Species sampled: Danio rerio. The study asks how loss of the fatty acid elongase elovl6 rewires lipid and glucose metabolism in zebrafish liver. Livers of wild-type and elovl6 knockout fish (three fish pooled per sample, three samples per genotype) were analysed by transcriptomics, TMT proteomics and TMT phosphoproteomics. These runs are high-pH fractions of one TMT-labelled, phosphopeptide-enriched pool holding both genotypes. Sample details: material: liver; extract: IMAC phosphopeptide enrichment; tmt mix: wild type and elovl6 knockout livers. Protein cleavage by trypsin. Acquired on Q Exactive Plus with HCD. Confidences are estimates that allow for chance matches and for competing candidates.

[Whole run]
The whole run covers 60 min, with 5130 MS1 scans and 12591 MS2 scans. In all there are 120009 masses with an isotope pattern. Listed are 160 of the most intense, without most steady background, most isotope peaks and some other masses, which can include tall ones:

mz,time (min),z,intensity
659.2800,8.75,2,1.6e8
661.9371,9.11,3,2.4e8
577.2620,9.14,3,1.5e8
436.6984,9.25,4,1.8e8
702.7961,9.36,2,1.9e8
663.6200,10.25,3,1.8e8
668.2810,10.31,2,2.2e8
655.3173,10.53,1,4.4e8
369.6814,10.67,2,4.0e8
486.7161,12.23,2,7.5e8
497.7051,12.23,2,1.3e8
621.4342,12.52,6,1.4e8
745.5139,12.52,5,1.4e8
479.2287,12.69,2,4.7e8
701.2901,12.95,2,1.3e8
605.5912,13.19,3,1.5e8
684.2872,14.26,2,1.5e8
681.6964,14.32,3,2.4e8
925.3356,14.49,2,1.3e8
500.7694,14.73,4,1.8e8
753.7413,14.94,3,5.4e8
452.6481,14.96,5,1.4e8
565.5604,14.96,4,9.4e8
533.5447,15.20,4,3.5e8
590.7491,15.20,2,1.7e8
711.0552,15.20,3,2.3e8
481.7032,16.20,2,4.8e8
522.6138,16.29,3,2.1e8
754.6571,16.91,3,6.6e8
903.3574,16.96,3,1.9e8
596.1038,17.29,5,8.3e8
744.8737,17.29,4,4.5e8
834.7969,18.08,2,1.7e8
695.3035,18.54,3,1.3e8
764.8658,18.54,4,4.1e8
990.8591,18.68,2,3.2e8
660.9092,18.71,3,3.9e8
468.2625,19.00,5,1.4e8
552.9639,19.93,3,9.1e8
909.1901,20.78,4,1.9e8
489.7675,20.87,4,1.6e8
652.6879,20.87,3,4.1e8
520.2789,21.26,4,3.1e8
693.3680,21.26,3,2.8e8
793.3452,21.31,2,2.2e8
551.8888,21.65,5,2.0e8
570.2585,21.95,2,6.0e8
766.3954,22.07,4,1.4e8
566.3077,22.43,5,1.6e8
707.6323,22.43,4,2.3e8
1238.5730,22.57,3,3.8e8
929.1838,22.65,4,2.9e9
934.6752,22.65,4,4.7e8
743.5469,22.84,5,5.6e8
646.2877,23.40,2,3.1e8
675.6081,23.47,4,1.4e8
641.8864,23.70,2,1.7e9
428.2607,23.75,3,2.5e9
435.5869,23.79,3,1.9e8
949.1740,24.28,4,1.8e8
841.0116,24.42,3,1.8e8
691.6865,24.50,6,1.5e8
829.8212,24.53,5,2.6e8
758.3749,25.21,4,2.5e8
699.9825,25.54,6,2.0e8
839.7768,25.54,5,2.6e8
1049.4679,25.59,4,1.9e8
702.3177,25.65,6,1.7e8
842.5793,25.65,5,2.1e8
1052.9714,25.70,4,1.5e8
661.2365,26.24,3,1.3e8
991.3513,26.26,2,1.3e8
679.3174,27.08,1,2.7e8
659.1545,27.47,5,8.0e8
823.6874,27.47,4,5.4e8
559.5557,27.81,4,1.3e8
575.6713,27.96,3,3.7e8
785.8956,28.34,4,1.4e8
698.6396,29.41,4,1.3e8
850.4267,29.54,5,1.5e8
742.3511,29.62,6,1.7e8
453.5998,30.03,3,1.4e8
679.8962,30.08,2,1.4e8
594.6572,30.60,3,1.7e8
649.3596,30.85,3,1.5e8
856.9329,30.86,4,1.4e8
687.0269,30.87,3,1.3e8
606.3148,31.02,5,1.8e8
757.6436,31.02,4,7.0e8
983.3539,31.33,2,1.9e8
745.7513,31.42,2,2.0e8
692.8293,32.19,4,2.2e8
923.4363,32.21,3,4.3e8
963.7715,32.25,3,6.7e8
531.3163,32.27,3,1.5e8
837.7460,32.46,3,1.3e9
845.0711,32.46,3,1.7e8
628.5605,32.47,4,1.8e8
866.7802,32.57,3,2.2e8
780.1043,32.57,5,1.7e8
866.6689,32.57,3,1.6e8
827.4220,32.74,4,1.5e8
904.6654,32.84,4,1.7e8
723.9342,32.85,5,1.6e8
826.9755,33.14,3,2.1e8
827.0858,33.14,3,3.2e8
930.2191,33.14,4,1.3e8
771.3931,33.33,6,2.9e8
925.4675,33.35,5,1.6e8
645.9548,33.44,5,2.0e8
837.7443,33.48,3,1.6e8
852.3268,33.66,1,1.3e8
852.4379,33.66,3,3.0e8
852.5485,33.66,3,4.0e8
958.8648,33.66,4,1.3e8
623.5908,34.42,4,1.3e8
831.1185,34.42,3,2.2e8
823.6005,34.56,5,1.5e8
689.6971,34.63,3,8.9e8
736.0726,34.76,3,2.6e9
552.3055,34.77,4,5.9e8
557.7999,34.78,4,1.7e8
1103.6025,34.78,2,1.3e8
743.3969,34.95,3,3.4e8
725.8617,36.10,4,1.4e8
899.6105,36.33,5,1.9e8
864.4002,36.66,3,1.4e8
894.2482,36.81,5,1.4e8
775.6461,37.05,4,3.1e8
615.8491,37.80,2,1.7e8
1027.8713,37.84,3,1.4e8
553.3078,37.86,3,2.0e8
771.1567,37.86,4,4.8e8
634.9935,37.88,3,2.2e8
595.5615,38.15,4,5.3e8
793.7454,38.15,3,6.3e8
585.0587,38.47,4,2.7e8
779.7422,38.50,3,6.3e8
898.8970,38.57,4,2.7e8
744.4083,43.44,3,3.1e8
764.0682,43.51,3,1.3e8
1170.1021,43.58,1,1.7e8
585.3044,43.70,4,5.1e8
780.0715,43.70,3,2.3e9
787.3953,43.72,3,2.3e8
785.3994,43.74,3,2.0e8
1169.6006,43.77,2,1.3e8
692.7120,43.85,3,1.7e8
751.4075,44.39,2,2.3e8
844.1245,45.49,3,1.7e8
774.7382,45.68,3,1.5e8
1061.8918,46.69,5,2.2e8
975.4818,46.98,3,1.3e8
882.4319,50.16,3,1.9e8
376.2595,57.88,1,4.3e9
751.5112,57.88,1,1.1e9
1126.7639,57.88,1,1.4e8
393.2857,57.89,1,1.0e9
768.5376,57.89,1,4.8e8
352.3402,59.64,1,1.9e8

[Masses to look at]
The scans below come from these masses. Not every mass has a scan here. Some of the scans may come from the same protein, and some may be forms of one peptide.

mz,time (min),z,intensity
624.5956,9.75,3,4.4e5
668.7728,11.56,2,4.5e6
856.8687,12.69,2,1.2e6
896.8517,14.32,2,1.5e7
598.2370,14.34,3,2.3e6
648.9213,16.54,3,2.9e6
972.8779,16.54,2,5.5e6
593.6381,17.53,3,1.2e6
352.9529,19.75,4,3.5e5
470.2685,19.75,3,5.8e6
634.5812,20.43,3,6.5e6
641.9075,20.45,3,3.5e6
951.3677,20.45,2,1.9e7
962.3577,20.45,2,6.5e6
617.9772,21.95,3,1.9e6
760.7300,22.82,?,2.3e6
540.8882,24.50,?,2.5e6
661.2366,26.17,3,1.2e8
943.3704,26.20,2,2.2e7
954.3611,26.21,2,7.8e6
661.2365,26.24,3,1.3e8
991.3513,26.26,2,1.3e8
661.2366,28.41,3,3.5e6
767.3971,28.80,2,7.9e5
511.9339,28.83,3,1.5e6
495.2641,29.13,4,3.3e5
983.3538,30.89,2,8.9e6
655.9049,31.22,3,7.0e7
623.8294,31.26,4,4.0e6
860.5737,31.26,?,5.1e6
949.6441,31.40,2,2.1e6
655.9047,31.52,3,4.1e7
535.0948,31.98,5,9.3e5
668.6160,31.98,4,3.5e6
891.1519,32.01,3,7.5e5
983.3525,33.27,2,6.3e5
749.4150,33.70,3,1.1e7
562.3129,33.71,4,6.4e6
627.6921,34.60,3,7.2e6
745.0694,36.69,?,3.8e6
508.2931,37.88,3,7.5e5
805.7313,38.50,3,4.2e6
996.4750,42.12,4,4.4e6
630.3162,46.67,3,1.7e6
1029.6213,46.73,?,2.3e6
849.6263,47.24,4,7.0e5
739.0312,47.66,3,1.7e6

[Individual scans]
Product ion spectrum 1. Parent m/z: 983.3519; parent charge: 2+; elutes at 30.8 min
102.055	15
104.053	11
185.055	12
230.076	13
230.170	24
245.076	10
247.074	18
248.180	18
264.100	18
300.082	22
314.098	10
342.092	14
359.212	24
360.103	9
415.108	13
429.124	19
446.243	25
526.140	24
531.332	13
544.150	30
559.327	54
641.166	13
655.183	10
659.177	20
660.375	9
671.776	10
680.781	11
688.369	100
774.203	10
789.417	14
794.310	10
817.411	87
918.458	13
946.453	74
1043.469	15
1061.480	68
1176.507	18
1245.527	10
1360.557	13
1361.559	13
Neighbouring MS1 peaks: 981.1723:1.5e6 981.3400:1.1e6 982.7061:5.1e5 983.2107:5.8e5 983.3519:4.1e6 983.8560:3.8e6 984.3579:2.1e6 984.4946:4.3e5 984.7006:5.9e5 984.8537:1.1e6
Best candidate: [TMT6plex]-ESLEEEDDS[Phospho]DEDNM [99%]
Source protein: Proteasome subunit alpha type (psma3, Q4V918)
Fragment matches:
immonium E 102.055
immonium M 104.053
int. DN 230.076
whole tag 230.170
int. ED 245.076
y2-NH3 247.074
y2 264.100
int. EDD-H2O 342.092
b1 359.212
int. EDD 360.103
b2 446.243
a3 531.332
b3 559.327
a4 660.375
b4 688.369
a5 789.417
b5 817.411
a6 918.458
b6 946.453
b7-H2O 1043.469
b7 1061.480
b8 1176.507
b9-H3PO4 1245.527
b10-H3PO4 1360.557
b10-H3PO4 13C 1361.559

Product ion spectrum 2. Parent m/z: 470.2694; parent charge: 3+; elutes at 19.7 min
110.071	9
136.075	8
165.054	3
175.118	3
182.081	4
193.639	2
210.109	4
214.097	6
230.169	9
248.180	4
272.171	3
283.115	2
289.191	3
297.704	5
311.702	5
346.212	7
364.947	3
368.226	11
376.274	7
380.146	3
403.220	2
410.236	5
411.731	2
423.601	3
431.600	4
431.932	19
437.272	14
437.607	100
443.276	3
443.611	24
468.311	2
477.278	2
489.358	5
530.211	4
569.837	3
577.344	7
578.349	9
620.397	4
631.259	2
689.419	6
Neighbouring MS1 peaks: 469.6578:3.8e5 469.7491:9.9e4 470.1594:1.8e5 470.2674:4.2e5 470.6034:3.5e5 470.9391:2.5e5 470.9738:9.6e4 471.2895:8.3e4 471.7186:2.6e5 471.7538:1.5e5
Best candidate: [TMT6plex]-RVHS[Phospho]MLK[TMT6plex] [99%]
Source protein: Vacuolar protein sorting-associated protein 51 homolog (vps51, Q155U0)
Fragment matches:
immonium H 110.071
b1++ 193.639
whole tag 230.169
b3++ 311.702
b4-H3PO4++ 346.212
y1 376.274
b5-H3PO4++ 411.731
precursor-H3PO4+++ 437.607
b2-NH3 468.311
y2 489.358
y3 620.397
y4-H3PO4 689.419

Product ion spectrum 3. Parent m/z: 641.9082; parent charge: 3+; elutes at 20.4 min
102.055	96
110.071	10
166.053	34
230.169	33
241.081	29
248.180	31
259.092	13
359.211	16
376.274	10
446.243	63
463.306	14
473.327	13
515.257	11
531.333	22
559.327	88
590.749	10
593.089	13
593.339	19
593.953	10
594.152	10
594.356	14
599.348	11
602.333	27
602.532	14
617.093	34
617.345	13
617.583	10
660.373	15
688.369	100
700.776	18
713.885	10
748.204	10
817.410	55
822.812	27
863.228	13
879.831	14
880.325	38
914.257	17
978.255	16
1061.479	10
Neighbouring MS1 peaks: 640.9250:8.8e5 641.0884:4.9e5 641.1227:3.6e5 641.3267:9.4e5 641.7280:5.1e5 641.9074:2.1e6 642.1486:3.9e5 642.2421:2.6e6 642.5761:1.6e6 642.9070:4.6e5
Relative to scan 1, this peptide measures about 41.99 Da lighter. The peaks in common include scan 1's b1, b2, b3, b4, b5 and b7.
Best candidate: [TMT6plex]-ESLEEEDDSDEDNM[Oxidation] with a sodium ion in place of a proton (+21.982 Da); the site is not settled [90%]
Source protein: Proteasome subunit alpha type (psma3, Q4V918)
Fragment matches:
immonium E 102.055
y1 166.053
whole tag 230.169
int. EE-H2O 241.081
int. EE 259.092
b1 359.211
b2 446.243
a3 531.333
b3 559.327
a4 660.373
b4 688.369
y6 748.204
b5 817.410
y7 863.228
y8-CH4SO 914.257
y8 978.255
b7 1061.479

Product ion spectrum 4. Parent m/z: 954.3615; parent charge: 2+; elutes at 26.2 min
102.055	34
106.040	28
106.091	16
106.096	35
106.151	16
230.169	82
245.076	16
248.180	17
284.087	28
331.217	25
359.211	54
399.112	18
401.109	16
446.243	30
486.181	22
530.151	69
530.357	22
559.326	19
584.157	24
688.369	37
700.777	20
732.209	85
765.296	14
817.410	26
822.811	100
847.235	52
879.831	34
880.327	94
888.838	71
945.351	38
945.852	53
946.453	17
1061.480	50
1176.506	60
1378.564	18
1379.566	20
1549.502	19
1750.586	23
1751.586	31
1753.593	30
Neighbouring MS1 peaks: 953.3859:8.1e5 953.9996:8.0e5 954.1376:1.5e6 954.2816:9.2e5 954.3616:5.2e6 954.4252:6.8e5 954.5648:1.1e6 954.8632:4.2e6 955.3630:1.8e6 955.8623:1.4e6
Relative to scan 3, the neutral mass is about 15.99 Da lighter. Recurring here: that scan's b1, b2, b3, b4, b5 and b7. Moved by the same mass: scan 3's y6 to 732.209, y7 to 847.235.
Best candidate: [TMT6plex]-ESLEEEDDSDEDNM and a sodium ion in place of a proton (+21.982 Da), position not fixed by the fragments [90%]
Source protein: Proteasome subunit alpha type (psma3, Q4V918)
Fragment matches:
immonium E 102.055
whole tag 230.169
int. ED 245.076
a1 331.217
b1 359.211
y3 401.109
b2 446.243
y4 530.151
b3 559.326
b4 688.369
y6 732.209
b5 817.410
y7 847.235
precursor-H2O++ 945.351
precursor-NH3++ 945.852
b6 946.453
b7 1061.480
b8 1176.506
b10 1378.564
b10 13C 1379.566
y13 1549.502

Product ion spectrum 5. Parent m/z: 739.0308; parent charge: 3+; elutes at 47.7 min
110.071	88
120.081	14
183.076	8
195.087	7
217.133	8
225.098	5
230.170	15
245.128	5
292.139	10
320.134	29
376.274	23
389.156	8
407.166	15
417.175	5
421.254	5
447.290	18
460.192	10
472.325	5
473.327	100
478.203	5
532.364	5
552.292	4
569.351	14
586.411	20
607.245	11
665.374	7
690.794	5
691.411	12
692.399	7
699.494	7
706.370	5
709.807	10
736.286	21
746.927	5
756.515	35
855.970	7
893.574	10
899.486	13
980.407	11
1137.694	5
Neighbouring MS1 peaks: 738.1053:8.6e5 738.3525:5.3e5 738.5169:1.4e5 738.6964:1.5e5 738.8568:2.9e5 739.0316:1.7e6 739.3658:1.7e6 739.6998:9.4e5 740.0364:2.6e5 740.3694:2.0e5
Best candidate: [Acetyl]-S[Phospho]AHSAEEPFPFHGLLPK[TMT6plex] [98%]
Source protein: Tripeptidyl-peptidase 2 (tpp2, R4GDQ0)
Fragment matches:
immonium H 110.071
immonium F 120.081
b2-H3PO4 183.076
int. HG 195.087
int. PF-CO 217.133
int. HS 225.098
whole tag 230.170
int. PF 245.128
b3-H3PO4 320.134
y1 376.274
b4-H3PO4 407.166
b8-H3PO4++ 417.175
int. HGLL 421.254
y6++ 447.290
y2 473.327
b5-H3PO4 478.203
int. PFHGL 552.292
y8++ 569.351
y3 586.411
b6-H3PO4 607.245
int. PFHGLL 665.374
y10++ 691.411
y4 699.494
precursor-H3PO4+++ 706.370
b13-H3PO4++ 709.807
b7-H3PO4 736.286
y11-H2O++ 746.927
y5 756.515
y13++ 855.970
y6 893.574
y14++ 899.486
b9-H3PO4 980.407
y8 1137.694

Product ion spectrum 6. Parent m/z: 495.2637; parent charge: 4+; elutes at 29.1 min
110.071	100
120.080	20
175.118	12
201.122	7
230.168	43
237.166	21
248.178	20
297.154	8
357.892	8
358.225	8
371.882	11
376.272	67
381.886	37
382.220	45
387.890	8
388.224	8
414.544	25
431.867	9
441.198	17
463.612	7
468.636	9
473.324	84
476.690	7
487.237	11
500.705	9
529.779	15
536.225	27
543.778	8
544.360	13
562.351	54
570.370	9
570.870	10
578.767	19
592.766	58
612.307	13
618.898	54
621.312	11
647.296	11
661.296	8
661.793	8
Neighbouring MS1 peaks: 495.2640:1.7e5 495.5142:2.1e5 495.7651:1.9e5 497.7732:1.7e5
Best candidate: [TMT6plex]-MS[Phospho]RSDNALHLAPK[TMT6plex] [55%]; or [TMT6plex]-MSRS[Phospho]DNALHLAPK[TMT6plex] [45%]
The doubt is over which residue is modified.
Source protein: Prickle-like protein 1a isoform X1 (prickle1a, A0AC58IUM9)
Fragment matches, taking the likeliest candidate:
immonium H 110.071
whole tag 230.168
y2++ 237.166
y1 376.272
b9+++ 441.198
y2 473.324
b7-H3PO4++ 487.237
b6++ 500.705
b7++ 536.225
b8-H3PO4++ 543.778
y3 544.360
b8++ 592.766
b9-H3PO4++ 612.307
b9++ 661.296
b9++ 13C 661.793

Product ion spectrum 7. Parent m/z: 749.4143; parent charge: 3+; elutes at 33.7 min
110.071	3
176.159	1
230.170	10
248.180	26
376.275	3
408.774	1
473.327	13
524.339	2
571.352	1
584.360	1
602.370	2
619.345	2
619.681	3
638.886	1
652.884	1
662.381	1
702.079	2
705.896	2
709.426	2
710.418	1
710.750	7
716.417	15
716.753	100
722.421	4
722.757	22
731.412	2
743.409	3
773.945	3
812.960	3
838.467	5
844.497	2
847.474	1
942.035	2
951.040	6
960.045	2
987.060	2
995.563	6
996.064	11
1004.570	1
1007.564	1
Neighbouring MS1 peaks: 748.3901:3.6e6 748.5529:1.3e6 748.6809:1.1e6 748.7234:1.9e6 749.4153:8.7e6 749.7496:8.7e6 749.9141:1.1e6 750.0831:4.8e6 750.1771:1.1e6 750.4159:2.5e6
Best candidate: [TMT6plex]-VTAETC[Carbamidomethyl]RGGQLLEEPK[TMT6plex] [90%]
Source protein: Netrin receptor UNC5D isoform X1 (unc5db, A0ACD6B7W6)
Fragment matches:
whole tag 230.170
y1 376.275
y2 473.327
y3-H2O 584.360
y3 602.370
b5 731.412
precursor-H2O+++ 743.409
y5 844.497

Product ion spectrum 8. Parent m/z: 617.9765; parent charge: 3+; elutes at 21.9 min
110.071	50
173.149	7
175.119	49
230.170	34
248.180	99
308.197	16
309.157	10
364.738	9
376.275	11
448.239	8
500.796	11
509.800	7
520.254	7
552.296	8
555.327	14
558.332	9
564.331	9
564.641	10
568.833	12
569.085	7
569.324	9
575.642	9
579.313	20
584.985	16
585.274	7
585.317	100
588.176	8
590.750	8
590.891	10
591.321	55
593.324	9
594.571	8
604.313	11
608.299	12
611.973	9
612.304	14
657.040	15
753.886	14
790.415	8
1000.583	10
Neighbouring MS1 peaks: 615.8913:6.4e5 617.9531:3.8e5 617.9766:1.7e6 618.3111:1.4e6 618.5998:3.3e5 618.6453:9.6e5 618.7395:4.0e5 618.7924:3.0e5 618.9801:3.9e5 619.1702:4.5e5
Best candidate: [TMT6plex]-VFVHS[Phospho]SSLSRHMR [35%]
Fragment matches:
immonium H 110.071
y1 175.119
whole tag 230.170
precursor-H3PO4+++ 585.317
precursor-H2O+++ 611.973
precursor-NH3+++ 612.304
b12-H3PO4++ 790.415

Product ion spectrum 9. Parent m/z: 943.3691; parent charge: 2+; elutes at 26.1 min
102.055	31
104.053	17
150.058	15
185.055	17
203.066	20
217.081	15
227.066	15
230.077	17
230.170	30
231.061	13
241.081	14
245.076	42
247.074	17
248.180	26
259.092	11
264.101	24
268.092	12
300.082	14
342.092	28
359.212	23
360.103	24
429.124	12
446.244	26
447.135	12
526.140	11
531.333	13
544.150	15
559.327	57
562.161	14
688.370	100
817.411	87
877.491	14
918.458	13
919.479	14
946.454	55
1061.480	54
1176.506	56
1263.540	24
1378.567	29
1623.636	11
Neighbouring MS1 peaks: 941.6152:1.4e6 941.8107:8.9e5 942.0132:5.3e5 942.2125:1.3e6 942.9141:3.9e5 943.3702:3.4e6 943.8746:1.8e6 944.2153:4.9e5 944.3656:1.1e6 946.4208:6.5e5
Relative to scan 4, this peptide measures about 21.98 Da lighter. The peaks in common include scan 4's b2, b3, b4, b5, b6, b7, b8 and b10.
Best candidate: [TMT6plex]-ESLEEEDDSDEDNM [99%]
Source protein: Proteasome subunit alpha type (psma3, Q4V918)
Fragment matches:
immonium E 102.055
immonium M 104.053
y1 150.058
int. DS-H2O 185.055
int. DS 203.066
int. ED-CO 217.081
int. ED-H2O 227.066
int. DN 230.077
whole tag 230.170
int. DD 231.061
int. EE-H2O 241.081
int. ED 245.076
y2-NH3 247.074
int. EE 259.092
y2 264.101
int. EDD-H2O 342.092
b1 359.212
int. EDD 360.103
b2 446.244
int. EDDS 447.135
a3 531.333
b3 559.327
b4 688.370
b5 817.411
a6 918.458
b6 946.454
b7 1061.480
b8 1176.506
b9 1263.540
b10 1378.567

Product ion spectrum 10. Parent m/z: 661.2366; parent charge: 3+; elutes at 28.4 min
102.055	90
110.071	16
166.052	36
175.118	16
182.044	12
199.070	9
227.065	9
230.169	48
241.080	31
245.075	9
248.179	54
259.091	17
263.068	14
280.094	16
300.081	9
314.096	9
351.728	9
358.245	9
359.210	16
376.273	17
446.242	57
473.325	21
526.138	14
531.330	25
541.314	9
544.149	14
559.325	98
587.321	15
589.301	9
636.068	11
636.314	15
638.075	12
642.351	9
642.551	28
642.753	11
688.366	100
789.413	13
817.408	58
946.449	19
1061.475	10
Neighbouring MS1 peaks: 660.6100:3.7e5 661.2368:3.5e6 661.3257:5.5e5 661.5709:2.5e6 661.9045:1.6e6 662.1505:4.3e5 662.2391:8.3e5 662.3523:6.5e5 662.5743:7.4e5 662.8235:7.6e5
Compared with scan 1, this peptide measures about 16.00 Da heavier. The peaks in common include scan 1's b1, b2, b3, b4, b5, b6 and b7. Moved by the same mass: that scan's y2 to 280.094.
Best candidate: [TMT6plex]-ESLEEEDDS[Phospho]DEDNM[Oxidation] [99%]
Source protein: Proteasome subunit alpha type (psma3, Q4V918)
Fragment matches:
immonium E 102.055
y1 166.052
int. ED-H2O 227.065
whole tag 230.169
int. EE-H2O 241.080
int. ED 245.075
int. EE 259.091
y2-NH3 263.068
y2 280.094
b1 359.210
b2 446.242
a3 531.330
b3-H2O 541.314
b3 559.325
b4 688.366
a5 789.413
b5 817.408
b6 946.449
b7 1061.475

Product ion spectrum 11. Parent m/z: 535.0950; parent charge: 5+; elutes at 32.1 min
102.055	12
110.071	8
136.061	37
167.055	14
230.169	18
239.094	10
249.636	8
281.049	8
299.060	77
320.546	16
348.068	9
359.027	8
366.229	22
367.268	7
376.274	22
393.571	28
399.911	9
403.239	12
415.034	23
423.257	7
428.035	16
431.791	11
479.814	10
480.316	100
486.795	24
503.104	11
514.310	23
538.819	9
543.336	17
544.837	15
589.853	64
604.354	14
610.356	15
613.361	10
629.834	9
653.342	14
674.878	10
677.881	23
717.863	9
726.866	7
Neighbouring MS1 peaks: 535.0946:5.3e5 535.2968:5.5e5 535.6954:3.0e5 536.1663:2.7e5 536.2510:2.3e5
Best candidate: [TMT6plex]-K[TMT6plex]EELS[Phospho]PTEMEPEK[TMT6plex]K[TMT6plex] [98%]
Source protein: SAP domain-containing ribonucleoprotein isoform X1 (sarnp, A0AC58GQG8)
Fragment matches:
immonium E 102.055
whole tag 230.169
y4+++ 320.546
y2++ 367.268
y1 376.274
b3++ 423.257
y3++ 431.791
y4++ 480.316
b5-H3PO4++ 514.310
y5++ 544.837
y6++ 610.356
b7-H3PO4++ 613.361
b7-H2O++ 653.342
y7++ 674.878
b8-H3PO4++ 677.881
b8-H2O++ 717.863
b8++ 726.866

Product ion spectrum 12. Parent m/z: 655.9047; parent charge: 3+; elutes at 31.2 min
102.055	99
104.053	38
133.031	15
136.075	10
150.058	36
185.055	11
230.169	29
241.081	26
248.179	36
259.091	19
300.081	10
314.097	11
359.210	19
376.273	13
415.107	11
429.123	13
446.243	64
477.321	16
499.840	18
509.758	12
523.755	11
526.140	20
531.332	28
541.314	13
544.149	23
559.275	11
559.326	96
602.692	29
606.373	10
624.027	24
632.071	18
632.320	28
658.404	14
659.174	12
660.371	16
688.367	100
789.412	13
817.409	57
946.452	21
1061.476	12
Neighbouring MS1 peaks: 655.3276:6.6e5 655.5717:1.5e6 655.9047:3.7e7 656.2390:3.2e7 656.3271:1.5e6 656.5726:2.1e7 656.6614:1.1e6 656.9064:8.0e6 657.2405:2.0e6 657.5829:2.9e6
The same neutral mass as scan 1, in a different charge state and at about the same time. Recurring here: that scan's b1, b2, b3, b4, b5, b6 and b7.
Best candidate: [TMT6plex]-ESLEEEDDS[Phospho]DEDNM [99%]
Source protein: Proteasome subunit alpha type (psma3, Q4V918)
Fragment matches:
immonium E 102.055
immonium M 104.053
y1 150.058
whole tag 230.169
int. EE-H2O 241.081
int. EE 259.091
b1 359.210
b2 446.243
a3 531.332
b3-H2O 541.314
b3 559.326
a4 660.371
b4 688.367
a5 789.412
b5 817.409
b6 946.452
b7 1061.476

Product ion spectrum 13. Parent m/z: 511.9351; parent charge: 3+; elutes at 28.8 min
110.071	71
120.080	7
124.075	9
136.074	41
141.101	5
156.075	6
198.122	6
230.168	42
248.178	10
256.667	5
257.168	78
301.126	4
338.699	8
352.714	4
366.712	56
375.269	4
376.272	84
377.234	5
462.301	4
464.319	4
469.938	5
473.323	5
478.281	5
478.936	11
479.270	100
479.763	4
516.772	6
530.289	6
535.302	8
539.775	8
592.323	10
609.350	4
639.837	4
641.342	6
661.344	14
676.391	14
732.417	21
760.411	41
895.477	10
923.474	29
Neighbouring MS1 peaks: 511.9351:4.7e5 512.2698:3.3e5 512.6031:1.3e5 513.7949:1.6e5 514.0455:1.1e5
Best candidate: [TMT6plex]-FTGGS[Phospho]VYHK[TMT6plex] [99%]
Source protein: Volume-regulated anion channel subunit LRRC8D (lrrc8da, A0AC58HHB8)
Fragment matches:
immonium H 110.071
immonium F 120.080
immonium Y 136.074
whole tag 230.168
y2++ 257.168
int. YH 301.126
y3++ 338.699
y1 376.272
b1 377.234
b2 478.281
precursor-H3PO4+++ 479.270
y7-H3PO4++ 479.763
y8-H3PO4++ 530.289
b3 535.302
b4 592.323
b5-H3PO4 661.344
y3 676.391
b6-H3PO4 760.411
b7-H3PO4 923.474

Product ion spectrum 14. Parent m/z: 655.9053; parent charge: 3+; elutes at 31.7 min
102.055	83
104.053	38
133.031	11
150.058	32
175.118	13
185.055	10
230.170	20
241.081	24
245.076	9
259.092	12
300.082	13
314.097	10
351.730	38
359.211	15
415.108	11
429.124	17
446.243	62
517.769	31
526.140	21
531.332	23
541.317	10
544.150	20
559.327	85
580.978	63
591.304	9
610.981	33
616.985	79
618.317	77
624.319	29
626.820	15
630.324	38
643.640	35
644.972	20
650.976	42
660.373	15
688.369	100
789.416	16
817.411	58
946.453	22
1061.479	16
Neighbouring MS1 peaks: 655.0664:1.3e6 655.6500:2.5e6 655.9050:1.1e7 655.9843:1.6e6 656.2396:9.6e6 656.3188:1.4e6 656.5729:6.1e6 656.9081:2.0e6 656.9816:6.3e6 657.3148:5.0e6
The same precursor as scan 12. Recurring here: that scan's b1, b2, b3, b4, b5, b6, b7 and y1.
Best candidate: [TMT6plex]-ESLEEEDDS[Phospho]DEDNM [99%]
Source protein: Proteasome subunit alpha type (psma3, Q4V918)
Fragment matches:
immonium E 102.055
immonium M 104.053
y1 150.058
whole tag 230.170
b1 359.211
b2 446.243
a3 531.332
b3-H2O 541.317
b3 559.327
a4 660.373
b4 688.369
a5 789.416
b5 817.411
b6 946.453
b7 1061.479

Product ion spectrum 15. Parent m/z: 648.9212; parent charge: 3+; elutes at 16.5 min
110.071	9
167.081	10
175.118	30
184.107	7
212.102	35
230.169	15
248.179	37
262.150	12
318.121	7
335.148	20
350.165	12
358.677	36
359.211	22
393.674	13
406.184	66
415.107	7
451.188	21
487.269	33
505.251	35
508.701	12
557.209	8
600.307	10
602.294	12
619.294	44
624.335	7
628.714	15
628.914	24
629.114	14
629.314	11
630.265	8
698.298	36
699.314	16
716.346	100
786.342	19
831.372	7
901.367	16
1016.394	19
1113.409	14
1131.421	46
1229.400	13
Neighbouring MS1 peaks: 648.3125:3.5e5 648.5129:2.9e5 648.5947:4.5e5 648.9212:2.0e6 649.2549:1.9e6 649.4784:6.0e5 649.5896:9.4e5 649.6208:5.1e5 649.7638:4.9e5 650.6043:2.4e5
Best candidate: [TMT6plex]-EQDS[Phospho]DDDDPNVAC[Carbamidomethyl]R [99%]
Source protein: Lysine-specific demethylase (kdm3b, A0A8M2BKX2)
Fragment matches:
y1 175.118
int. PN-CO 184.107
int. PN 212.102
whole tag 230.169
y2-NH3 318.121
y2 335.148
y6-NH3++ 350.165
y6++ 358.677
b1 359.211
y3 406.184
b2 487.269
y4 505.251
b3 602.294
y5 619.294
y6-NH3 699.314
y6 716.346
b5-H3PO4 786.342
y7 831.372
b6-H3PO4 901.367
b7-H3PO4 1016.394
b8-H3PO4 1131.421
b8 1229.400

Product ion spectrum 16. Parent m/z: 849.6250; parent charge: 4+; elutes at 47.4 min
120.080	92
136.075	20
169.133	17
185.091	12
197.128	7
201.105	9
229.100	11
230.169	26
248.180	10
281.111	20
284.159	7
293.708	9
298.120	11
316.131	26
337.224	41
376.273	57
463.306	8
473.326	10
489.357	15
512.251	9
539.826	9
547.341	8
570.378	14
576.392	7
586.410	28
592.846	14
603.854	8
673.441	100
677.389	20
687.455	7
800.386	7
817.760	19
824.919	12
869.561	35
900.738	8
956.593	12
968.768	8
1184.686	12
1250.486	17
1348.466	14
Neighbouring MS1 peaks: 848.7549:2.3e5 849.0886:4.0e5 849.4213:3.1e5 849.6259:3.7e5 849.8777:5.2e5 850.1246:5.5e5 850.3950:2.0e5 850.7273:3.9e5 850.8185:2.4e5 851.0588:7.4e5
Best candidate: [TMT6plex]-GLFES[Phospho]DS[Phospho]DDDDDDNLFQSK[TMT6plex]EEK[TMT6plex] [60%]
Source protein: NOC2-like nucleolar-associated transcriptional repressor (noc2l, F1QFC4), if the peptide is right
Fragment matches:
immonium F 120.080
whole tag 230.169
y1 376.273
y5++ 539.826
b3 547.341
y6++ 603.854
y7++ 677.389

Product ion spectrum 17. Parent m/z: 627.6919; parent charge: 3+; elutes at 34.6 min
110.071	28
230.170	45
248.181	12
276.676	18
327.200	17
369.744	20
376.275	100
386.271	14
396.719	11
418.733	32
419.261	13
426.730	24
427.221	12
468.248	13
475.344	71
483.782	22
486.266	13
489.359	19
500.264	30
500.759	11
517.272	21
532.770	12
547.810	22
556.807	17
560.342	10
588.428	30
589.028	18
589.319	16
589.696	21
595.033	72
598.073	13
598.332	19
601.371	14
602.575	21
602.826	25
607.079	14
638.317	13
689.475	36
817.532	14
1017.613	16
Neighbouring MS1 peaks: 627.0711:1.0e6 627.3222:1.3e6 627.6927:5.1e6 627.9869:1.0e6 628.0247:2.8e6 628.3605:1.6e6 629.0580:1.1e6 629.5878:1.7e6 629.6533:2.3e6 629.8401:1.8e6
Best candidate: [TMT6plex]-RPS[Phospho]TIAEQTLVK[TMT6plex] [95%]
Source protein: non-specific serine/threonine protein kinase (sik2b, E7F378)
Fragment matches:
whole tag 230.170
b3-H3PO4++ 276.676
b4-H3PO4++ 327.200
y1 376.275
b1 386.271
b6-H3PO4++ 419.261
b6++ 468.248
y2 475.344
b7-H3PO4++ 483.782
b7++ 532.770
b8-H3PO4++ 547.810
y3 588.428
precursor-H3PO4+++ 595.033
b9-H3PO4++ 598.332
b9-H2O++ 638.317
y4 689.475
y5 817.532
y7 1017.613

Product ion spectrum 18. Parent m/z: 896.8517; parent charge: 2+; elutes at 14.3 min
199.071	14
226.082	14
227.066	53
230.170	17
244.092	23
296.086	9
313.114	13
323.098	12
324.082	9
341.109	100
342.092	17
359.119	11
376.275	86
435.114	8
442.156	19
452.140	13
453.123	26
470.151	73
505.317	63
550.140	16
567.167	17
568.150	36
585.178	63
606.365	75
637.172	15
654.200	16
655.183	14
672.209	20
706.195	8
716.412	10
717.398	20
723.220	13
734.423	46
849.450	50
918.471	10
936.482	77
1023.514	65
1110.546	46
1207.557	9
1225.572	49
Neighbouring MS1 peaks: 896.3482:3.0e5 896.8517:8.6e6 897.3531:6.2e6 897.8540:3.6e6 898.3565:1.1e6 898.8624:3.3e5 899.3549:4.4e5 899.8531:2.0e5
Best candidate: [Acetyl]-S[Phospho]DNEDSSSDQTEK[TMT6plex] [99%]
Source protein: Protein FAM114A2 (fam114a2, A0AC58IBG8)
Fragment matches:
int. NE-H2O 226.082
b2-H3PO4 227.066
whole tag 230.170
int. NE 244.092
b3-H3PO4 341.109
int. DNE 359.119
y1 376.275
b4-H3PO4 470.151
y2 505.317
b5-H3PO4 585.178
y3 606.365
b6-H3PO4 672.209
y4-H2O 716.412
y4-NH3 717.398
y4 734.423
y5 849.450
y6-H2O 918.471
y6 936.482
y7 1023.514
y8 1110.546
y9-H2O 1207.557
y9 1225.572

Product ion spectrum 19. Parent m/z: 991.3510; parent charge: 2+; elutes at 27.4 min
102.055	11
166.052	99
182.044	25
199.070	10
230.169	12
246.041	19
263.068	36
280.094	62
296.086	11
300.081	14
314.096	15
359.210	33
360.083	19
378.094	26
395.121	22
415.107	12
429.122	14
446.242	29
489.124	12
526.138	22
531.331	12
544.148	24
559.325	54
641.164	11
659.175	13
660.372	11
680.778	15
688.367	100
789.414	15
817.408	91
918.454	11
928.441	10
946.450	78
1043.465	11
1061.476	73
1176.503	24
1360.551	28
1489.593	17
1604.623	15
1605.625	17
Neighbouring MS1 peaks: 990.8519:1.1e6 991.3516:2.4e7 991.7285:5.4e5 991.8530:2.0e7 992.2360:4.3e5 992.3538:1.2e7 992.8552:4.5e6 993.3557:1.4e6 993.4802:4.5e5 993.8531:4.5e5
The same neutral mass as scan 10, in a different charge state. Recurring here: that scan's b2, b3, b4, b5, b6, b7, y1 and y2.
Best candidate: [TMT6plex]-ESLEEEDDS[Phospho]DEDNM[Oxidation] [99%]
Source protein: Proteasome subunit alpha type (psma3, Q4V918)
Fragment matches:
immonium E 102.055
y1 166.052
whole tag 230.169
y2-NH3 263.068
y2 280.094
b1 359.210
y3-NH3 378.094
y3 395.121
b2 446.242
a3 531.331
b3 559.325
a4 660.372
b4 688.367
a5 789.414
b5 817.408
a6 918.454
b6-H2O 928.441
b6 946.450
b7-H2O 1043.465
b7 1061.476
b8 1176.503
b10-H3PO4 1360.551
b11-H3PO4 1489.593
b12-H3PO4 1604.623
b12-H3PO4 13C 1605.625

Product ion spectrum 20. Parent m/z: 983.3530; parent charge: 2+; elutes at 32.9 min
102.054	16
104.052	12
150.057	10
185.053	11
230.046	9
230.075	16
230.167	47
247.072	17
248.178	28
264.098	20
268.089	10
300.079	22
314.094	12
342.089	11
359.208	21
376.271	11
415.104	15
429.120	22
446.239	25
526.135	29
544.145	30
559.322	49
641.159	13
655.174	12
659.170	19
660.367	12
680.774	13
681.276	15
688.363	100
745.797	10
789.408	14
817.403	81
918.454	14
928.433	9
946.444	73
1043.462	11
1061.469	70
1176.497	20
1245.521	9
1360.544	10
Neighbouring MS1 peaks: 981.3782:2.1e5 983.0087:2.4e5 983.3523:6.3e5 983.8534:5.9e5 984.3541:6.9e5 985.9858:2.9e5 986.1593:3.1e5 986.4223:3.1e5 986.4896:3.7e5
Same neutral mass as scan 12, in a different charge state, but 2 min later. The peaks in common include that scan's b1, b2, b3, b4, b5, b6, b7 and y1.
Best candidate: [TMT6plex]-ESLEEEDDS[Phospho]DEDNM [99%]
Source protein: Proteasome subunit alpha type (psma3, Q4V918)
Fragment matches:
immonium E 102.054
immonium M 104.052
y1 150.057
int. DN 230.075
whole tag 230.167
y2-NH3 247.072
y2 264.098
b1 359.208
b2 446.239
b3 559.322
a4 660.367
b4 688.363
a5 789.408
b5 817.403
a6 918.454
b6-H2O 928.433
b6 946.444
b7-H2O 1043.462
b7 1061.469
b8 1176.497
b9-H3PO4 1245.521
b10-H3PO4 1360.544

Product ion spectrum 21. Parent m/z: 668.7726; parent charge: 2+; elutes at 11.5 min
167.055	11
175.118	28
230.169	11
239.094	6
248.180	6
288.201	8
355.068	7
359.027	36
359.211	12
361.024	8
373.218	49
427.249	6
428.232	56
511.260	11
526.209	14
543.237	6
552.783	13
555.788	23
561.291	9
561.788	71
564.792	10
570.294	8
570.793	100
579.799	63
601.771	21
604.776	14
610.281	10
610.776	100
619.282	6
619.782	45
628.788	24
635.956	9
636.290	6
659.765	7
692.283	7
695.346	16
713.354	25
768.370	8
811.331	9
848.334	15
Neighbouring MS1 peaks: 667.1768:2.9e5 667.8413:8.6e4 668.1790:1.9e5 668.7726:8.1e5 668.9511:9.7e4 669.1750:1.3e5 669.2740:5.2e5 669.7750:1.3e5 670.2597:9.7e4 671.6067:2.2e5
Best candidate: not identified

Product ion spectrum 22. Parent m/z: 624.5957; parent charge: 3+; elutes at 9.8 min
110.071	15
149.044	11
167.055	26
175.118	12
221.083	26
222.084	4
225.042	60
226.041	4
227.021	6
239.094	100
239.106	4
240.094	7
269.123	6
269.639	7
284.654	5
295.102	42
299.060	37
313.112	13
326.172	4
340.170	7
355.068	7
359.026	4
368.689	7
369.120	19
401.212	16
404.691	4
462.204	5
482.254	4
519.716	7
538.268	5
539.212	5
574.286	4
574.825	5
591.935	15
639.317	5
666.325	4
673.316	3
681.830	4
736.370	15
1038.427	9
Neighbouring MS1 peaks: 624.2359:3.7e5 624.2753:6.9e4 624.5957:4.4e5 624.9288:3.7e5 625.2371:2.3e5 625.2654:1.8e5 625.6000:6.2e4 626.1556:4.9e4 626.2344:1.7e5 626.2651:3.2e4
Best candidate: [TMT6plex]-DHS[Phospho]QEDDPTHPER [99%]
Source protein: Regulating synaptic membrane exocytosis protein 1 isoform X1 (rims1b, A0AC58JP76)
Fragment matches:
immonium H 110.071
y1 175.118
y4++ 269.639
b4-H3PO4++ 340.170
y6++ 368.689
y3 401.212
b5-H3PO4++ 404.691
b6-H3PO4++ 462.204
b2 482.254
b7-H3PO4++ 519.716
y4 538.268
precursor-H3PO4+++ 591.935
y5 639.317
y6 736.370
b7-H3PO4 1038.427

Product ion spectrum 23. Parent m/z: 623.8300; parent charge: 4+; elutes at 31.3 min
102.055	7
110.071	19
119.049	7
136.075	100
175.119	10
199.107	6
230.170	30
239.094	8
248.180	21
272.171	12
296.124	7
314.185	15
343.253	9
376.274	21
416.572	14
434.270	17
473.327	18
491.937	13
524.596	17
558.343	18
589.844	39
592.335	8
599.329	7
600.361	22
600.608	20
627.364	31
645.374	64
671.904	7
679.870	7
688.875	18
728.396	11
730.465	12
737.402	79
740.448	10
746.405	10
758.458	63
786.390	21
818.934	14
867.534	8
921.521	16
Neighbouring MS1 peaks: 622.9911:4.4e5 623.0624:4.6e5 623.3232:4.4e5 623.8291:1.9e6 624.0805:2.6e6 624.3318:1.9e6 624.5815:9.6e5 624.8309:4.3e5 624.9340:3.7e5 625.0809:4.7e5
Best candidate: [TMT6plex]-ISQSLYPES[Phospho]PVDK[TMT6plex]HTPR [99%]
Source protein: Partitioning defective 3 homolog isoform X1 (pard3aa, A0AC58ITA6)
Fragment matches:
immonium E 102.055
immonium H 110.071
immonium Y 136.075
y1 175.119
int. TP 199.107
whole tag 230.170
y2 272.171
b1 343.253
y5++ 434.270
y11+++ 524.596
b3 558.343
y8++ 589.844
precursor-H3PO4++++ 599.329
b4-H2O 627.364
b4 645.374
y10-H3PO4++ 688.875
a5 730.465
y11-H3PO4++ 737.402
b5-H2O 740.448
b5 758.458
y11++ 786.390
y12-H3PO4++ 818.934
y5 867.534
b6 921.521

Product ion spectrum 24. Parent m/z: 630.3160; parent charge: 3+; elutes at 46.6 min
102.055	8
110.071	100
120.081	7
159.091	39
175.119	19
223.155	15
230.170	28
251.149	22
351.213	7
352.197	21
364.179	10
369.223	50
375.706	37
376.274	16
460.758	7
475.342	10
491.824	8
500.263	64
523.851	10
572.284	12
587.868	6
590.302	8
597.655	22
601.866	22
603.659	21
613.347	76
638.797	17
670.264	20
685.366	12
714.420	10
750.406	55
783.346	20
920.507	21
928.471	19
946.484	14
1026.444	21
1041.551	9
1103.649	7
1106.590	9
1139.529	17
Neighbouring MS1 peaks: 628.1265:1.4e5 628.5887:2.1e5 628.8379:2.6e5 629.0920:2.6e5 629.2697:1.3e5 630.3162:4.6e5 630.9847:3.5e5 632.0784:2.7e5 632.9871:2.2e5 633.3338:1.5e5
Best candidate: [TMT6plex]-S[Phospho]SGELWGLHLMPPR [50%]; or [TMT6plex]-SS[Phospho]GELWGLHLMPPR [25%]; or [TMT6plex]-SS[Phospho]GELWGIHLMPPR [25%]
Source protein: Uncharacterized protein isoform X1 (zgc:158659, A0AC58IKU7)
Fragment matches, taking the likeliest candidate:
immonium E 102.055
immonium H 110.071
immonium W 159.091
y1 175.119
int. LH-CO 223.155
whole tag 230.170
int. LH 251.149
y3-H2O 351.213
y3-NH3 352.197
y3 369.223
y6++ 375.706
y8++ 460.758
y4 500.263
b4-H3PO4 572.284
precursor-H3PO4+++ 597.655
y5 613.347
b9++ 638.797
b4 670.264
b5-H3PO4 685.366
y6 750.406
b5 783.346
y8 920.507
b7-H3PO4 928.471
b7 1026.444
b8-H3PO4 1041.551
y9 1106.590
b8 1139.529

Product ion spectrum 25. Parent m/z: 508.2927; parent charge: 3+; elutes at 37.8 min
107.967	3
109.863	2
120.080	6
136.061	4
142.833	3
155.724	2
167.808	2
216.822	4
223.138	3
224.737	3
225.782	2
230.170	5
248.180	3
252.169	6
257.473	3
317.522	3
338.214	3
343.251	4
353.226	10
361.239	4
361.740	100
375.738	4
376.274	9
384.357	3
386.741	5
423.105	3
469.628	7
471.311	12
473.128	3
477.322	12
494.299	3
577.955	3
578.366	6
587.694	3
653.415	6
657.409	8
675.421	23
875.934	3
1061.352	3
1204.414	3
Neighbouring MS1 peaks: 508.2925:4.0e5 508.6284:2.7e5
Best candidate: [TMT6plex]-LQIS[Phospho]PPTTK[TMT6plex] [99%]
Source protein: Zinc finger X-chromosomal protein (zfx, E7F557)
Fragment matches:
whole tag 230.170
y4++ 338.214
b1 343.251
y1 376.274
y5++ 386.741
b2 471.311
y2 477.322
y3 578.366
b4-H3PO4 653.415
y4-H2O 657.409
y4 675.421

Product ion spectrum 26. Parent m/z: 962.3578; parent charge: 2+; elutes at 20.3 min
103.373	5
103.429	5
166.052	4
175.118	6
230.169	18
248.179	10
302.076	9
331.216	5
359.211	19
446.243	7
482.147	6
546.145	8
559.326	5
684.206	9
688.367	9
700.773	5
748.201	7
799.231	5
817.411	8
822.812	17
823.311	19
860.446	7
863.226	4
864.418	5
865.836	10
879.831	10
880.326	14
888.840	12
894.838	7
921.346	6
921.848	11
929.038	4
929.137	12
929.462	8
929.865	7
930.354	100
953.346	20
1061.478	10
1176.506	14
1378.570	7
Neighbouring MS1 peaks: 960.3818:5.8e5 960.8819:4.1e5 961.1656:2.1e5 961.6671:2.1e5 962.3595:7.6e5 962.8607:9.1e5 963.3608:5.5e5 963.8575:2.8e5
Same neutral mass as scan 3, at another charge and at about the same time. A modification may sit on another residue here, which would move the fragments between the two sites. Recurring here: scan 3's b2, b3, b4, b5, b7, y1, y6 and y7.
Best candidate: [TMT6plex]-ESLEEEDDSDEDNM[Oxidation] plus a sodium ion in place of a proton (+21.982 Da), site not determined [90%]
Source protein: Proteasome subunit alpha type (psma3, Q4V918)
Fragment matches:
y1 166.052
whole tag 230.169
a1 331.216
b1 359.211
b2 446.243
y4-CH4SO 482.147
y4 546.145
b3 559.326
y6-CH4SO 684.206
b4 688.367
y6 748.201
y7-CH4SO 799.231
b5 817.411
y7 863.226
precursor-CH4SO++ 930.354
precursor-H2O++ 953.346
b7 1061.478
b8 1176.506
b10 1378.570

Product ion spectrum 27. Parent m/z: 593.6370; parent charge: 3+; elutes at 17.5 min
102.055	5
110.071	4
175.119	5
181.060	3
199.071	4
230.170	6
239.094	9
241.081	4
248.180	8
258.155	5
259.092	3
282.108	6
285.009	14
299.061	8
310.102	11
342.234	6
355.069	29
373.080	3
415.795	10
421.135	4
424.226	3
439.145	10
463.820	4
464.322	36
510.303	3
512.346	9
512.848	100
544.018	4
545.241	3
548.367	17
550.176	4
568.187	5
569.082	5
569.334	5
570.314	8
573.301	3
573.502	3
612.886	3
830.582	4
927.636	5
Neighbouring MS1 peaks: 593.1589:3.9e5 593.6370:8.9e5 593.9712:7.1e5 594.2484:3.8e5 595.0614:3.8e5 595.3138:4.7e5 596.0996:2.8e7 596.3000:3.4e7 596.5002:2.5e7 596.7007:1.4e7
Best candidate: unknown

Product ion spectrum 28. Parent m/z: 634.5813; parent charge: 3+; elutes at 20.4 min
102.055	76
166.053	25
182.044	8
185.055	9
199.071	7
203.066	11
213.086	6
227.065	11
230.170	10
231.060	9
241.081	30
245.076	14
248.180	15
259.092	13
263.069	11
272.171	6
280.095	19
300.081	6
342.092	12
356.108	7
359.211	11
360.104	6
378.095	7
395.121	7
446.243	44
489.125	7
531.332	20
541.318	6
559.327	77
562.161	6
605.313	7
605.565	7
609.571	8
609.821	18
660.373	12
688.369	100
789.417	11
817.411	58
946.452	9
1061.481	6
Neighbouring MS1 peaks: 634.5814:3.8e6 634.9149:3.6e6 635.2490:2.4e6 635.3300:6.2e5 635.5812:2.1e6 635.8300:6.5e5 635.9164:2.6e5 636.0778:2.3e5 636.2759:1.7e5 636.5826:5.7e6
Compared with scan 9, this peptide measures about 16.00 Da heavier. Shared peaks include that scan's b1, b2, b3, b4, b5, b6 and b7. Moved by the same mass: that scan's y1 to 166.053, y2 to 280.095.
Best candidate: [TMT6plex]-ESLEEEDDSDEDNM[Oxidation] [99%]
Source protein: Proteasome subunit alpha type (psma3, Q4V918)
Fragment matches:
immonium E 102.055
y1 166.053
int. DS-H2O 185.055
int. DS 203.066
int. ED-H2O 227.065
whole tag 230.170
int. DD 231.060
int. EE-H2O 241.081
int. ED 245.076
int. EE 259.092
y2-NH3 263.069
y2 280.095
int. EDD-H2O 342.092
b1 359.211
int. EDD 360.104
y3-NH3 378.095
y3 395.121
b2 446.243
a3 531.332
b3-H2O 541.318
b3 559.327
a4 660.373
b4 688.369
a5 789.417
b5 817.411
b6 946.452
b7 1061.481

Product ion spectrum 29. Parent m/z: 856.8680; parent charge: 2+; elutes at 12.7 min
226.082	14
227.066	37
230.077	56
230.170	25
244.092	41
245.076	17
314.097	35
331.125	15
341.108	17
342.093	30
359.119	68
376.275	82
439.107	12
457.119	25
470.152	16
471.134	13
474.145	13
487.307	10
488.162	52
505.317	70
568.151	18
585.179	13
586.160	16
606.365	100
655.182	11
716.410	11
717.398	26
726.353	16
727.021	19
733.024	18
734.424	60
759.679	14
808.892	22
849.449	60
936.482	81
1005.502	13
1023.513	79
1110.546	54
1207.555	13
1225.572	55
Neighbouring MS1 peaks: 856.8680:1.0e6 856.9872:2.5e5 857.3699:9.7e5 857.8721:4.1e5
Against scan 18, the neutral mass is about 79.97 Da lighter. The peaks in common include scan 18's y2, y3, y4, y5, y6, y7, y8 and y9.
Best candidate: [Acetyl]-SDNEDSSSDQTEK[TMT6plex] [99%]
Source protein: Protein FAM114A2 (fam114a2, A0AC58IBG8)
Fragment matches:
int. NE-H2O 226.082
b2-H2O 227.066
int. DN 230.077
whole tag 230.170
int. NE 244.092
b2 245.076
a3 331.125
b3-H2O 341.108
b3-NH3 342.093
b3 359.119
y1 376.275
b4-H2O 470.152
b4-NH3 471.134
int. DNED 474.145
y2-H2O 487.307
b4 488.162
y2 505.317
b5-H2O 585.179
b5-NH3 586.160
y3 606.365
y4-H2O 716.410
y4-NH3 717.398
y4 734.424
y5 849.449
y6 936.482
y7-H2O 1005.502
y7 1023.513
y8 1110.546
y9-H2O 1207.555
y9 1225.572

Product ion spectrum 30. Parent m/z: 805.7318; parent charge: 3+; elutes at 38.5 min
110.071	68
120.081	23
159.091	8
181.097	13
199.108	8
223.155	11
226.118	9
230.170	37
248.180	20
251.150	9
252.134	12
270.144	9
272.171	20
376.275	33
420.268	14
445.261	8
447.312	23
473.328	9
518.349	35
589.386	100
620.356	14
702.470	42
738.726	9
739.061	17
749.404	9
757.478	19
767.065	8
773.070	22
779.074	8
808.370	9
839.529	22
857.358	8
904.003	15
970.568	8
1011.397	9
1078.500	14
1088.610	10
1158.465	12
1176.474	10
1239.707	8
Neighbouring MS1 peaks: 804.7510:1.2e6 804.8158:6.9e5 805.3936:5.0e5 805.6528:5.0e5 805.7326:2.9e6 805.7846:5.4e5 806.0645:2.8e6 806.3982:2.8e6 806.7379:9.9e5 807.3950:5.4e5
Best candidate: [TMT6plex]-SQS[Phospho]SNDTFPTAMHIAAAK[TMT6plex] [50%]; or [TMT6plex]-SQSS[Phospho]NDTFPTAMHIAAAK[TMT6plex] [40%]
The doubt is over which residue is modified.
Source protein: Fumarate hydratase, mitochondrial (fh, Q7SX99)
Fragment matches, taking the likeliest candidate:
immonium H 110.071
immonium F 120.081
int. PT-H2O 181.097
int. PT 199.108
int. HI-CO 223.155
whole tag 230.170
int. HI 251.150
int. PTA-H2O 252.134
int. PTA 270.144
y1 376.275
y6++ 420.268
b2 445.261
y2 447.312
y3 518.349
y4 589.386
y10++ 620.356
y5 702.470
precursor-H3PO4+++ 773.070
b13-H3PO4++ 808.370
y6 839.529
b13++ 857.358
y7 970.568
b7-H2O 1011.397
b8-H3PO4 1078.500
b8-H2O 1158.465
b8 1176.474
y10 1239.707

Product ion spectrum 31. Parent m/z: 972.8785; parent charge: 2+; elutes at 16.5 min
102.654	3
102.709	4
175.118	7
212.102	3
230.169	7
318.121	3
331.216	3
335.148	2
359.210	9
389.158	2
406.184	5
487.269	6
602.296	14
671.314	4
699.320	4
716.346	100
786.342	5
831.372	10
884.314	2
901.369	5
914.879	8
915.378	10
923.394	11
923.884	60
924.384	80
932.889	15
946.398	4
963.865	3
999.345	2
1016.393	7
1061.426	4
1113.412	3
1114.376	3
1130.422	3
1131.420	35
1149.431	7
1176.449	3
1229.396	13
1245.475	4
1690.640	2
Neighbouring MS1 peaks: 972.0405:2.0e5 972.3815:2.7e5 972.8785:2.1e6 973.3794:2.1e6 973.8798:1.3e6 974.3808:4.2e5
The same neutral mass as scan 15, at another charge and at about the same time. The peaks in common include scan 15's b2, b3, b8, y1, y2, y3, y6 and y7.
Best candidate: [TMT6plex]-EQDS[Phospho]DDDDPNVAC[Carbamidomethyl]R [99%]
Source protein: Lysine-specific demethylase (kdm3b, A0A8M2BKX2)
Fragment matches:
y1 175.118
int. PN 212.102
whole tag 230.169
y2-NH3 318.121
a1 331.216
y2 335.148
b1 359.210
y3-NH3 389.158
y3 406.184
b2 487.269
b3 602.296
b4-H3PO4 671.314
y6-NH3 699.320
y6 716.346
b5-H3PO4 786.342
y7 831.372
b5 884.314
b6-H3PO4 901.369
precursor-H3PO4++ 923.884
precursor-H3PO4++ 13C 924.384
y8 946.398
precursor-H2O++ 963.865
b6 999.345
b7-H3PO4 1016.393
y9 1061.426
b7 1114.376
b8-H3PO4 1131.420
y10 1176.449
b8 1229.396
y11-H3PO4 1245.475

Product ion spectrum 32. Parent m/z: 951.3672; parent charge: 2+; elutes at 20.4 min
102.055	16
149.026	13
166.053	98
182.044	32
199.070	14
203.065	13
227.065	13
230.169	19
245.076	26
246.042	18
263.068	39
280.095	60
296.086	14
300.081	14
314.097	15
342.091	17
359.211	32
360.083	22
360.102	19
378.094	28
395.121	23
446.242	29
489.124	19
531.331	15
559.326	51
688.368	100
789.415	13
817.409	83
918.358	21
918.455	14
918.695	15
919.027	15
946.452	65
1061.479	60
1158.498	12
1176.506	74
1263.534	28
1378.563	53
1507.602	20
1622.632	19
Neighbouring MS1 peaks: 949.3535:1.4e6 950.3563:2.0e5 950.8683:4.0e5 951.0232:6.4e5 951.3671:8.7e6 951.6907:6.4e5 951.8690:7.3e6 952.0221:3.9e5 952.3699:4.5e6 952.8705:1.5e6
The same neutral mass as scan 28, in a different charge state and at about the same time. The peaks in common include scan 28's b3, b4, b5, b6, b7, y1, y2 and y3.
Best candidate: [TMT6plex]-ESLEEEDDSDEDNM[Oxidation] [99%]
Source protein: Proteasome subunit alpha type (psma3, Q4V918)
Fragment matches:
immonium E 102.055
y1 166.053
int. DS 203.065
int. ED-H2O 227.065
whole tag 230.169
int. ED 245.076
y2-NH3 263.068
y2 280.095
int. EDD-H2O 342.091
b1 359.211
int. EDD 360.102
y3-NH3 378.094
y3 395.121
b2 446.242
a3 531.331
b3 559.326
b4 688.368
a5 789.415
b5 817.409
a6 918.455
b6 946.452
b7 1061.479
b8-H2O 1158.498
b8 1176.506
b9 1263.534
b10 1378.563
b11 1507.602
b12 1622.632

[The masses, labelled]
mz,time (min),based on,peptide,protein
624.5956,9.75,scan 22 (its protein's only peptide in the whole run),[TMT6plex]-DHS[Phospho]QEDDPTHPER,rims1b (rests on one peptide)
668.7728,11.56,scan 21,no label,-
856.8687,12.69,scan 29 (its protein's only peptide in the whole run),[Acetyl]-SDNEDSSSDQTEK[TMT6plex],fam114a2 (rests on one peptide)
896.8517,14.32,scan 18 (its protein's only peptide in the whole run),[Acetyl]-S[Phospho]DNEDSSSDQTEK[TMT6plex],fam114a2 (rests on one peptide)
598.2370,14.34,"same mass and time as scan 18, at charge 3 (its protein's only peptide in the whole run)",[Acetyl]-S[Phospho]DNEDSSSDQTEK[TMT6plex],fam114a2 (rests on one peptide)
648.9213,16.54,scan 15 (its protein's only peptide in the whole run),[TMT6plex]-EQDS[Phospho]DDDDPNVAC[Carbamidomethyl]R,kdm3b (rests on one peptide)
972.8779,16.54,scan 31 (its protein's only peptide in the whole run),[TMT6plex]-EQDS[Phospho]DDDDPNVAC[Carbamidomethyl]R,kdm3b (rests on one peptide)
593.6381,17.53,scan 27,no label,-
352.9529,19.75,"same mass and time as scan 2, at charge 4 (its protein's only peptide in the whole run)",[TMT6plex]-RVHS[Phospho]MLK[TMT6plex],vps51 (rests on one peptide)
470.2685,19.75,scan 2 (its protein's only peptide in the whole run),[TMT6plex]-RVHS[Phospho]MLK[TMT6plex],vps51 (rests on one peptide)
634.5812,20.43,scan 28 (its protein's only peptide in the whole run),[TMT6plex]-ESLEEEDDSDEDNM[Oxidation],psma3 (rests on one peptide)
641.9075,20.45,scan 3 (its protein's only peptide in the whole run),[TMT6plex]-ESLEEEDDSDEDNM[Oxidation] + a sodium ion in place of a proton (+21.982 Da) (site open),psma3 (rests on one peptide)
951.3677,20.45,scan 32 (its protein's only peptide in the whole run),[TMT6plex]-ESLEEEDDSDEDNM[Oxidation],psma3 (rests on one peptide)
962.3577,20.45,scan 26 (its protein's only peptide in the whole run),"[TMT6plex]-ESLEEEDDSDEDNM[Oxidation] plus a sodium ion in place of a proton (+21.982 Da), site not determined",psma3 (rests on one peptide)
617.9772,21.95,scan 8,[TMT6plex]-VFVHS[Phospho]SSLSRHMR (only a guess),-
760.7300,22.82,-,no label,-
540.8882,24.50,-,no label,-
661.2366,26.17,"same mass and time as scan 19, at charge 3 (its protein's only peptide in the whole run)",[TMT6plex]-ESLEEEDDS[Phospho]DEDNM[Oxidation],psma3 (rests on one peptide)
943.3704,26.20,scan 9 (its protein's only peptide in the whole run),[TMT6plex]-ESLEEEDDSDEDNM,psma3 (rests on one peptide)
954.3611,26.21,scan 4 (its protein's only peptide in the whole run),[TMT6plex]-ESLEEEDDSDEDNM with a sodium ion in place of a proton (+21.982 Da); the site is not settled,psma3 (rests on one peptide)
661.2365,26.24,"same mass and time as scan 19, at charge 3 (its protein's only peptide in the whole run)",[TMT6plex]-ESLEEEDDS[Phospho]DEDNM[Oxidation],psma3 (rests on one peptide)
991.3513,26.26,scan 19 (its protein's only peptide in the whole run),[TMT6plex]-ESLEEEDDS[Phospho]DEDNM[Oxidation],psma3 (rests on one peptide)
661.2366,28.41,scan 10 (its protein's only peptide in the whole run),[TMT6plex]-ESLEEEDDS[Phospho]DEDNM[Oxidation],psma3 (rests on one peptide)
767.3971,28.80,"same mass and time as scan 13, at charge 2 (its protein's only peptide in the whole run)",[TMT6plex]-FTGGS[Phospho]VYHK[TMT6plex],lrrc8da (rests on one peptide)
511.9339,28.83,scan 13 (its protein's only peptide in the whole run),[TMT6plex]-FTGGS[Phospho]VYHK[TMT6plex],lrrc8da (rests on one peptide)
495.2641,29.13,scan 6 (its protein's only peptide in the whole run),[TMT6plex]-MS[Phospho]RSDNALHLAPK[TMT6plex] (site uncertain),prickle1a (rests on one peptide)
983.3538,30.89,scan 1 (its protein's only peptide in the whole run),[TMT6plex]-ESLEEEDDS[Phospho]DEDNM,psma3 (rests on one peptide)
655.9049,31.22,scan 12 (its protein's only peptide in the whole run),[TMT6plex]-ESLEEEDDS[Phospho]DEDNM,psma3 (rests on one peptide)
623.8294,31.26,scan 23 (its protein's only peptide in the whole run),[TMT6plex]-ISQSLYPES[Phospho]PVDK[TMT6plex]HTPR,pard3aa (rests on one peptide)
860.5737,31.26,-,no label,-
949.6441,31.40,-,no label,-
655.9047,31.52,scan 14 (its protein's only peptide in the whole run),[TMT6plex]-ESLEEEDDS[Phospho]DEDNM,psma3 (rests on one peptide)
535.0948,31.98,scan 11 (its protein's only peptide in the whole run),[TMT6plex]-K[TMT6plex]EELS[Phospho]PTEMEPEK[TMT6plex]K[TMT6plex],sarnp (rests on one peptide)
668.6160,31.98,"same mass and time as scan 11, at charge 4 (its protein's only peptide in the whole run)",[TMT6plex]-K[TMT6plex]EELS[Phospho]PTEMEPEK[TMT6plex]K[TMT6plex],sarnp (rests on one peptide)
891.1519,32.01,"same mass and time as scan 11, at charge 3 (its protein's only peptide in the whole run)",[TMT6plex]-K[TMT6plex]EELS[Phospho]PTEMEPEK[TMT6plex]K[TMT6plex],sarnp (rests on one peptide)
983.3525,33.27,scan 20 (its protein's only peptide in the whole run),[TMT6plex]-ESLEEEDDS[Phospho]DEDNM,psma3 (rests on one peptide)
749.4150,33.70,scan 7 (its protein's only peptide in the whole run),[TMT6plex]-VTAETC[Carbamidomethyl]RGGQLLEEPK[TMT6plex],unc5db (rests on one peptide)
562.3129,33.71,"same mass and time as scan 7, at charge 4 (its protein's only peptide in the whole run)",[TMT6plex]-VTAETC[Carbamidomethyl]RGGQLLEEPK[TMT6plex],unc5db (rests on one peptide)
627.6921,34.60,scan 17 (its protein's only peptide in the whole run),[TMT6plex]-RPS[Phospho]TIAEQTLVK[TMT6plex],sik2b (rests on one peptide)
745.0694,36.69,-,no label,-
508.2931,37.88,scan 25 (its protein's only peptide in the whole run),[TMT6plex]-LQIS[Phospho]PPTTK[TMT6plex],zfx (rests on one peptide)
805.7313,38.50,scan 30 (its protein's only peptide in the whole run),[TMT6plex]-SQS[Phospho]SNDTFPTAMHIAAAK[TMT6plex] (site uncertain),fh (rests on one peptide)
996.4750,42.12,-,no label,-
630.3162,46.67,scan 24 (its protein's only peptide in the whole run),[TMT6plex]-S[Phospho]SGELWGLHLMPPR (site uncertain),Uncharacterized protein isoform X1 (A0AC58IKU7) (rests on one peptide)
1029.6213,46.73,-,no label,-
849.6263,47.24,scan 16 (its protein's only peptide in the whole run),[TMT6plex]-GLFES[Phospho]DS[Phospho]DDDDDDNLFQSK[TMT6plex]EEK[TMT6plex] (uncertain),"noc2l, if the peptide is right (rests on one peptide)"
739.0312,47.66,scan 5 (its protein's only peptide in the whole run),[Acetyl]-S[Phospho]AHSAEEPFPFHGLLPK[TMT6plex],tpp2 (rests on one peptide)